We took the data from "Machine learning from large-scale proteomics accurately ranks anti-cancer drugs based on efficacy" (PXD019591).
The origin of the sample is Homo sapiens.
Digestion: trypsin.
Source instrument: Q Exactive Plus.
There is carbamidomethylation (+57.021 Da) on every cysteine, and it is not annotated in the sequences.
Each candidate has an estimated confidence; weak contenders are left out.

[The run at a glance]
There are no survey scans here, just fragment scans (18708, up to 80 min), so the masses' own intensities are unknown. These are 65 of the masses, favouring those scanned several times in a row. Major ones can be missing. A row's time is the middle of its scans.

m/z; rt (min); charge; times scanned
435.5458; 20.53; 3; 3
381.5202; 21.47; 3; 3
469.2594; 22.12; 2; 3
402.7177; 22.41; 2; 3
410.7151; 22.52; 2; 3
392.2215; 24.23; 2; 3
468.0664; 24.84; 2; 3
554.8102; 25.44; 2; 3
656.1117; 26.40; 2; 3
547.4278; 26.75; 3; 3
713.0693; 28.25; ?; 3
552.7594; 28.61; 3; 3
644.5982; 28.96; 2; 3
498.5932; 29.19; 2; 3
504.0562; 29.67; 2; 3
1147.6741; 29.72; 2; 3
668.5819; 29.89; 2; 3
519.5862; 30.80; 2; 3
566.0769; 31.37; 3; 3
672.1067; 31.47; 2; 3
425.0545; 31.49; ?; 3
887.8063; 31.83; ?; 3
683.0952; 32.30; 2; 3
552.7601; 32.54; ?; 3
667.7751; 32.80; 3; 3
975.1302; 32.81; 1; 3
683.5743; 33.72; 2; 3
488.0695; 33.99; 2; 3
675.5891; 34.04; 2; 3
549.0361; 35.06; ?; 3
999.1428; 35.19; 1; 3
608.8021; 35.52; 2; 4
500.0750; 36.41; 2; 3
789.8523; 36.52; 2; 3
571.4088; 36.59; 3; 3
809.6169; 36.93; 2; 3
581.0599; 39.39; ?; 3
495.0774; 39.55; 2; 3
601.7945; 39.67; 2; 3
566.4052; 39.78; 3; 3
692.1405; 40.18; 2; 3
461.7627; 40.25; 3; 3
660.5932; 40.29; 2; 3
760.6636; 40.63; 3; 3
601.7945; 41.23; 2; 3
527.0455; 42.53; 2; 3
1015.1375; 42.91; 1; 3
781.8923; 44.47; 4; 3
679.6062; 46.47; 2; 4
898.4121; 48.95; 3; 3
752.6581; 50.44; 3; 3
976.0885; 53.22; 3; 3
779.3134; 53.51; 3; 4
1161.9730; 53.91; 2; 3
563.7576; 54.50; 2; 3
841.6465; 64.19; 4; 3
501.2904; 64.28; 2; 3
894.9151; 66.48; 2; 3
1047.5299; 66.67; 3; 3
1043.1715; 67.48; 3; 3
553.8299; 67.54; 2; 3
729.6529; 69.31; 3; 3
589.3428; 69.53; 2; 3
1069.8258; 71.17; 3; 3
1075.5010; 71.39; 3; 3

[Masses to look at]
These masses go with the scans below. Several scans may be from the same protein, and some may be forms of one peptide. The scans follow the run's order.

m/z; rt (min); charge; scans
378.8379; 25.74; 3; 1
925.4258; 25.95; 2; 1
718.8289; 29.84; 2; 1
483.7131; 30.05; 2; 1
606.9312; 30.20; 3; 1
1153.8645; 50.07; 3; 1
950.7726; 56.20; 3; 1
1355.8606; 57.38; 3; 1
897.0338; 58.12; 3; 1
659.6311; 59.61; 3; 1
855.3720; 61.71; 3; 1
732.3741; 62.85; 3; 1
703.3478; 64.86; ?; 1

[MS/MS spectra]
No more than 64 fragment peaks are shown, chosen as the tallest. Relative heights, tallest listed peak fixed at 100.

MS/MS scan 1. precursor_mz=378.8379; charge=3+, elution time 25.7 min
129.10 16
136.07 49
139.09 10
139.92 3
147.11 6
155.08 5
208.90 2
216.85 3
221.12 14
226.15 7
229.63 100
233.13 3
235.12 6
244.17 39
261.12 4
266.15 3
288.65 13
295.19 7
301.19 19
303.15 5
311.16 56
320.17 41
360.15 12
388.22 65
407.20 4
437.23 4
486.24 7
Interpreted peaks: 147.11 -> y1 +K, 244.17 -> y2 +P, 301.19 -> y3 +G, 388.22 -> y4 +S, 320.17 -> b2 +YR, 129.10 -> y1-18, 226.15 -> y2-18, 437.23 -> y8-98(2+), 303.15 -> b2-17, 486.24 -> b4-98
Top hit: YRS(ph)PYSGPK
Assignment confidence: favoured
Could also be: YRSPY(ph)SGPK (outside chance); YRSPYS(ph)GPK (outside chance)
The peaks do not settle the modification site.
From: RNA-binding protein 39 (RBM39, Q14498)

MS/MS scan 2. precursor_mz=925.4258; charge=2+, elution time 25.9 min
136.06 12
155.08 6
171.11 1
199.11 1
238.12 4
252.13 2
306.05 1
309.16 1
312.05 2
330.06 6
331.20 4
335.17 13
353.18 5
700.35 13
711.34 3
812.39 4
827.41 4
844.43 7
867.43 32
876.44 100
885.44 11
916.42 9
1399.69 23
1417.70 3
Interpreted peaks: 331.20 -> y3 +PSK, 155.08 -> b2 +PG, 252.13 -> b3 +P, 353.18 -> b4 +T, 844.43 -> y9-98, 1399.69 -> y15-98, 700.35 -> y15-98(2+), 335.17 -> b4-18, 711.34 -> b16-98(2+), 876.44 -> precursor-98(2+), 916.42 -> precursor-18(2+), 171.11 -> int(PT-28), 199.11 -> int(PT)
Top hit: PGPTPSGTNVGSSGRS(ph)PSK
Assignment confidence: uncertain
Could also be: PGPTPSGTNVGSS(ph)GRSPSK (outside chance); PGPTPSGTNVGS(ph)SGRSPSK (outside chance)
The peaks do not settle the modification site.
From: Protein transport protein Sec61 subunit beta (SEC61B, P60468)

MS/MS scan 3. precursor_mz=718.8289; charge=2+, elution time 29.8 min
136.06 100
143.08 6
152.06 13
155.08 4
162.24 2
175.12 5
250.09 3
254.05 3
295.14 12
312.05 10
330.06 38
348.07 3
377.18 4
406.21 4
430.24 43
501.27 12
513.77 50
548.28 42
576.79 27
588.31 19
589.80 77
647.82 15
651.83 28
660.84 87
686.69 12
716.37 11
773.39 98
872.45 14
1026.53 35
Interpreted peaks: 175.12 -> y1 +R, 430.24 -> y4 +PGT, 501.27 -> y5 +A, 588.31 -> y6 +S, 716.37 -> y7 +Q, 773.39 -> y8 +G, 1026.53 -> y11 +PGV, 513.77 -> y11(2+), 143.08 -> b2 +AA, 548.28 -> y12-98(2+), 155.08 -> int(PG)
Top hit: AATS(ph)PGVGQSAPGTR
Assignment confidence: probable
From: Protein Jade-1 (JADE1, Q6IE81)

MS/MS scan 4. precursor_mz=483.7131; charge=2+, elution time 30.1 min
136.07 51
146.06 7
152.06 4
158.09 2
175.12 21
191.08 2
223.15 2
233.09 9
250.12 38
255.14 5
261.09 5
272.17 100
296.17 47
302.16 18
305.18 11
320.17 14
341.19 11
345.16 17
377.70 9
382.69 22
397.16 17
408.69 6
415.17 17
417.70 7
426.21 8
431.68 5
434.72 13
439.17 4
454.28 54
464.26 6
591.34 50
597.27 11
Interpreted peaks: 175.12 -> y1 +R, 272.17 -> y2 +P, 439.17 -> y3 +S(ph), 345.16 -> y5(2+) +HL, 415.17 -> b3 +NYH, 158.09 -> y1-17, 255.14 -> y2-17, 341.19 -> y3-98, 454.28 -> y4-98, 591.34 -> y5-98, 296.17 -> y5-98(2+), 377.70 -> y6-98(2+), 261.09 -> b2-17, 397.16 -> b3-18, 597.27 -> b5-98, 250.12 -> a2, 434.72 -> precursor-98(2+)
Top hit: NYHLS(ph)PR
Assignment confidence: secure
From: ETS domain-containing transcription factor ERF (ERF, P50548) (or a close relative)

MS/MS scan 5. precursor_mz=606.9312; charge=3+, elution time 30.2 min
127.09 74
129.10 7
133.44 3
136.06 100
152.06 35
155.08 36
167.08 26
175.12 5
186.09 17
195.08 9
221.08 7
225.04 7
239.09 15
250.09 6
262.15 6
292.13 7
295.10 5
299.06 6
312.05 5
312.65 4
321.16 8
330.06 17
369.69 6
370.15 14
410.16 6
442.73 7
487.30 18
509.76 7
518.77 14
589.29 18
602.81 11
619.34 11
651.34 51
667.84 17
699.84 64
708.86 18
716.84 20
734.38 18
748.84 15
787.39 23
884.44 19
Interpreted peaks: nothing assigned
Top hit: unassigned

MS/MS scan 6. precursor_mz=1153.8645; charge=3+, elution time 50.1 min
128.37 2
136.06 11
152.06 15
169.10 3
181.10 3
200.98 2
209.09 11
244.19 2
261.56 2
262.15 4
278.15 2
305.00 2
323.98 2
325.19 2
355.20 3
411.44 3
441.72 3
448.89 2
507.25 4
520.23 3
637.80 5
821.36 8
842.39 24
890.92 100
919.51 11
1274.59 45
Interpreted peaks: 262.15 -> y2 +SR, 520.23 -> y4 +EE, 821.36 -> y7 +TAE, 1274.59 -> y11, 637.80 -> y11(2+), 842.39 -> y15(2+), 890.92 -> y16(2+) +P, 169.10 -> b2 +AP, 355.20 -> b4 +VS, 325.19 -> int(PLN), 507.25 -> int(PPPSQ)
Top hit: APVSSTESVIQSNT(ph)PTPPPSQPLNETAEEESR
Assignment confidence: outside chance
Could also be: APVSS(ph)TESVIQSNTPTPPPSQPLNETAEEESR (outside chance); APVSSTES(ph)VIQSNTPTPPPSQPLNETAEEESR (outside chance); APVSSTESVIQSNTPT(ph)PPPSQPLNETAEEESR (outside chance)
The peaks do not settle the modification site.
From: Echinoderm microtubule-associated protein-like 4 (EML4, Q9HC35), if the peptide is right

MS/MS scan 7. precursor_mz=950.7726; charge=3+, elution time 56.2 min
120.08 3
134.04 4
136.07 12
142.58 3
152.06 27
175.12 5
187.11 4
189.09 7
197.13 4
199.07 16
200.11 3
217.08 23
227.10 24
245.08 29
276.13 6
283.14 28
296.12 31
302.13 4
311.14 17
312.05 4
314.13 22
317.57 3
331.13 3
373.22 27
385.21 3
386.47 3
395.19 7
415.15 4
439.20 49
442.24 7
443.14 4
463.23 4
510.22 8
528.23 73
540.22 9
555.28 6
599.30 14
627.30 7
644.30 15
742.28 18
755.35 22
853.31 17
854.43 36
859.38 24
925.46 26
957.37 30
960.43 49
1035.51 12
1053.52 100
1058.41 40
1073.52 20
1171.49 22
Interpreted peaks: 175.12 -> y1 +R, 373.22 -> y3 +PT, 540.22 -> y4 +S(ph), 742.28 -> y6 +SD, 957.37 -> y8 +SQ, 1058.41 -> y9 +T, 1171.49 -> y10 +I, 755.35 -> b8, 854.43 -> b9 +V, 925.46 -> b10 +A, 1053.52 -> b11 +Q, 442.24 -> y4-98, 644.30 -> y6-98, 853.31 -> y7-17, 859.38 -> y8-98, 960.43 -> y9-98, 1073.52 -> y10-98, 1035.51 -> b11-18, 187.11 -> int(SV), 189.09 -> int(TS), 217.08 -> int(ES), 296.12 -> int(PES-18), 302.13 -> int(SVD), 314.13 -> int(PES), 331.13 -> int(QSD), 528.23 -> int(PESVD), 555.28 -> int(PSAGLE), 627.30 -> int(PESVDV)
Top hit: APSAGLEEVAQPESVDVITSQSDS(ph)PTR
Assignment confidence: probable
From: Actin remodeling regulator NHS (NHS, Q6T4R5)

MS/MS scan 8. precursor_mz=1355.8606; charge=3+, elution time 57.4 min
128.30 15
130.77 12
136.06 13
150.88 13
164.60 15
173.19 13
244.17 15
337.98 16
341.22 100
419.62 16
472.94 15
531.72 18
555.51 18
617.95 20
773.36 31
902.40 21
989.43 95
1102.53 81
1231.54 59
Interpreted peaks: 244.17 -> y2 +PK, 341.22 -> y3 +P, 773.36 -> y7, 902.40 -> y8 +E, 989.43 -> y9 +S, 1102.53 -> y10 +L, 1231.54 -> y11 +E
Top hit: GEGTHSEEEGFAMDEEDS(ph)DGELNTWELSEGTNCPPK isolated at M+2
Assignment confidence: outside chance
Could also be: GEGTHS(ph)EEEGFAMDEEDSDGELNTWELSEGTNCPPK isolated at M+2 (outside chance); GEGT(ph)HSEEEGFAMDEEDSDGELNTWELSEGTNCPPK isolated at M+2 (outside chance); GEGTHSEEEGFAMDEEDSDGELNT(ph)WELSEGTNCPPK isolated at M+2 (outside chance)
The peaks do not settle the modification site.
From: Coordinator of PRMT5 and differentiation stimulator (COPRS, Q9NQ92), if the peptide is right

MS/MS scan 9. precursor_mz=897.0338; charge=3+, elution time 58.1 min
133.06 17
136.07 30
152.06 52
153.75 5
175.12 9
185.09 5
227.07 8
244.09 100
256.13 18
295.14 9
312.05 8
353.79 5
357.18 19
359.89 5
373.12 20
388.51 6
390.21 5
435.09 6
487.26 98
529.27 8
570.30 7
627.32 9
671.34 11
Interpreted peaks: 175.12 -> y1 +R, 390.21 -> y4 +GGT, 487.26 -> y5 +P, 244.09 -> b2 +DQ, 357.18 -> b3 +L, 570.30 -> y6-98, 671.34 -> y7-98, 227.07 -> b2-17, 256.13 -> int(TPG), 373.12 -> int(PDC)
Top hit: DQLPDCYSTTPGGTLY(ph)ATT(ph)PGGTR
Assignment confidence: outside chance
Could also be: DQLPDCYSTT(ph)PGGTLYATT(ph)PGGTR (outside chance); DQLPDCYSTTPGGT(ph)LYATT(ph)PGGTR (outside chance); DQLPDCYS(ph)TTPGGTLYATT(ph)PGGTR (outside chance)
The peaks do not settle the modification site.
From: Eukaryotic translation initiation factor 4E-binding protein 3 (EIF4EBP3, O60516), if the peptide is right

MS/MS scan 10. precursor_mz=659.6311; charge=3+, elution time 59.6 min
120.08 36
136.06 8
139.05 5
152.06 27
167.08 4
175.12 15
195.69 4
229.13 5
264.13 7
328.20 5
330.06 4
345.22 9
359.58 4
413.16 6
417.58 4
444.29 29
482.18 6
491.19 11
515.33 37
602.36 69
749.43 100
Interpreted peaks: 175.12 -> y1 +R, 345.22 -> y3 +VA, 444.29 -> y4 +V, 515.33 -> y5 +A, 602.36 -> y6 +S, 749.43 -> y7 +F, 229.13 -> y2-17, 328.20 -> y3-17, 167.08 -> b2-98, 264.13 -> b3-98, 120.08 -> imm(F)
Top hit: S(ph)PPACSSSSSSLFSAVVAR
Assignment confidence: favoured
From: ETS domain-containing transcription factor ERF (ERF, P50548), if the peptide is right

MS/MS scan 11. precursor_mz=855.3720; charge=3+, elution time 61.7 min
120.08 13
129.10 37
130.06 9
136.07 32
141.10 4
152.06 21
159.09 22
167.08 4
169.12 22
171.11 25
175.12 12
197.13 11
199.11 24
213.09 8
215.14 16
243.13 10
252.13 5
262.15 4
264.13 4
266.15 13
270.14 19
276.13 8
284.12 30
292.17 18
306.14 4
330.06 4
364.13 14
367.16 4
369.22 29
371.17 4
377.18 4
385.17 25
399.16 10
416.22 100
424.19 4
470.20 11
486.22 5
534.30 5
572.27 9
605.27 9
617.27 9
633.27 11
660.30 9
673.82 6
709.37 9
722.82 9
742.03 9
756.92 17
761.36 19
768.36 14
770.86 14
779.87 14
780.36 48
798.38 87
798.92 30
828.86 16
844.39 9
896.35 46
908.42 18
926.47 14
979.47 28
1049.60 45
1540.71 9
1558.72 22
Interpreted peaks: 175.12 -> y1 +R, 262.15 -> y2 +S, 416.22 -> y4 +PG, 896.35 -> y8, 722.82 -> y12(2+), 828.86 -> y14(2+) +PD, 199.11 -> b2 +TP, 270.14 -> b3 +A, 385.17 -> b4 +D, 486.22 -> b5 +T, 908.42 -> b9, 572.27 -> y6-98, 798.38 -> y8-98, 926.47 -> y9-98, 673.82 -> y12-98(2+), 1558.72 -> y14-98, 779.87 -> y14-98(2+), 252.13 -> b3-18, 367.16 -> b4-18, 171.11 -> a2, 213.09 -> int(PD), 276.13 -> int(GFA), 284.12 -> int(PAD), 292.17 -> int(YK), 306.14 -> int(TGF), 377.18 -> int(TGFA), 399.16 -> int(PDW), 470.20 -> int(PDWA), 633.27 -> int(PDWAY), 761.36 -> int(PDWAYK), 120.08 -> imm(F), 159.09 -> imm(W)
Top hit: TPADTGFAFPDWAYKPESS(ph)PGSR
Assignment confidence: probable
From: ETS domain-containing transcription factor ERF (ERF, P50548)

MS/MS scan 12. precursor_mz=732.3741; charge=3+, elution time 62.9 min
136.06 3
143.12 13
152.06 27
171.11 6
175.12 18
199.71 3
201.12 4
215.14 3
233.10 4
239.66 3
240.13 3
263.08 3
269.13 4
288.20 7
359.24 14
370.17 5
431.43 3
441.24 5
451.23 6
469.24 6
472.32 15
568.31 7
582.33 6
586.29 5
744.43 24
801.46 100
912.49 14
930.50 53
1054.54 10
Interpreted peaks: 175.12 -> y1 +R, 288.20 -> y2 +L, 359.24 -> y3 +A, 472.32 -> y4 +L, 744.43 -> y7 +GSQ, 801.46 -> y8 +G, 930.50 -> y9 +E, 912.49 -> y9-18, 269.13 -> b4-98, 370.17 -> b5-98, 469.24 -> b6-98, 582.33 -> b7-98, 143.12 -> int(GL-28), 171.11 -> int(GL), 201.12 -> int(TV)
Top hit: AGS(ph)ATVLSGSIAGLEGGSQLALR
Assignment confidence: uncertain
Could also be: AGSAT(ph)VLSGSIAGLEGGSQLALR (outside chance); AGSATVLSGS(ph)IAGLEGGSQLALR (outside chance); AGSATVLS(ph)GSIAGLEGGSQLALR (outside chance)
The peaks do not settle the modification site.
From: Unconventional myosin-XVIIIa (MYO18A, Q92614)

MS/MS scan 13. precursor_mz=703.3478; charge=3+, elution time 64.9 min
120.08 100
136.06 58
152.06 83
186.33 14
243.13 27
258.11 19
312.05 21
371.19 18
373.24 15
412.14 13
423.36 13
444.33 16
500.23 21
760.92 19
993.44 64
Interpreted peaks: 993.44 -> y8, 243.13 -> b2 +LE, 371.19 -> b3 +Q, 500.23 -> b4 +E, 258.11 -> int(EQ), 120.08 -> imm(F)
Top hit: LEQEILEFINDNNNQFK
Assignment confidence: probable
From: R3H domain-containing protein 2 (R3HDM2, Q9Y2K5)

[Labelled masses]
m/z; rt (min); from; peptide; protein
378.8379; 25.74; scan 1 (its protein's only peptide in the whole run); YRS(ph)PYSGPK (site uncertain); RBM39 (rests on one peptide)
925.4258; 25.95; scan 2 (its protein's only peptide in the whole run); PGPTPSGTNVGSSGRS(ph)PSK (site uncertain); SEC61B (rests on one peptide)
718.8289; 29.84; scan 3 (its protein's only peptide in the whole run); AATS(ph)PGVGQSAPGTR; JADE1 (rests on one peptide)
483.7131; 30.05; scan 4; NYHLS(ph)PR; ERF (or a close relative)
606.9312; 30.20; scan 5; not assigned; -
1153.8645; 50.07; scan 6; APVSSTESVIQSNT(ph)PTPPPSQPLNETAEEESR (only a guess); EML4, if the peptide is right
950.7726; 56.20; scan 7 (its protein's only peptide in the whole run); APSAGLEEVAQPESVDVITSQSDS(ph)PTR; NHS (rests on one peptide)
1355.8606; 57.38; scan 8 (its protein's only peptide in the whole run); GEGTHSEEEGFAMDEEDS(ph)DGELNTWELSEGTNCPPK isolated at M+2 (only a guess); COPRS, if the peptide is right (rests on one peptide)
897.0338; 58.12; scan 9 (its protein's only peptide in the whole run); DQLPDCYSTTPGGTLY(ph)ATT(ph)PGGTR (only a guess); EIF4EBP3, if the peptide is right (rests on one peptide)
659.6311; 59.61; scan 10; S(ph)PPACSSSSSSLFSAVVAR (uncertain); ERF, if the peptide is right
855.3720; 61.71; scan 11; TPADTGFAFPDWAYKPESS(ph)PGSR; ERF
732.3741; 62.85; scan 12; AGS(ph)ATVLSGSIAGLEGGSQLALR (site uncertain); MYO18A
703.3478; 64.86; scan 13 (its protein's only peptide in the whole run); LEQEILEFINDNNNQFK; R3HDM2 (rests on one peptide)

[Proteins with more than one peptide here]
- Scans 4 and 11: 2 peptides of ETS domain-containing transcription factor ERF (ERF, P50548). These scans cover residues 3-25 and 323-329 of its 548 residues. 1 of the peptides could also come from a close relative. Scan 10 may belong here too.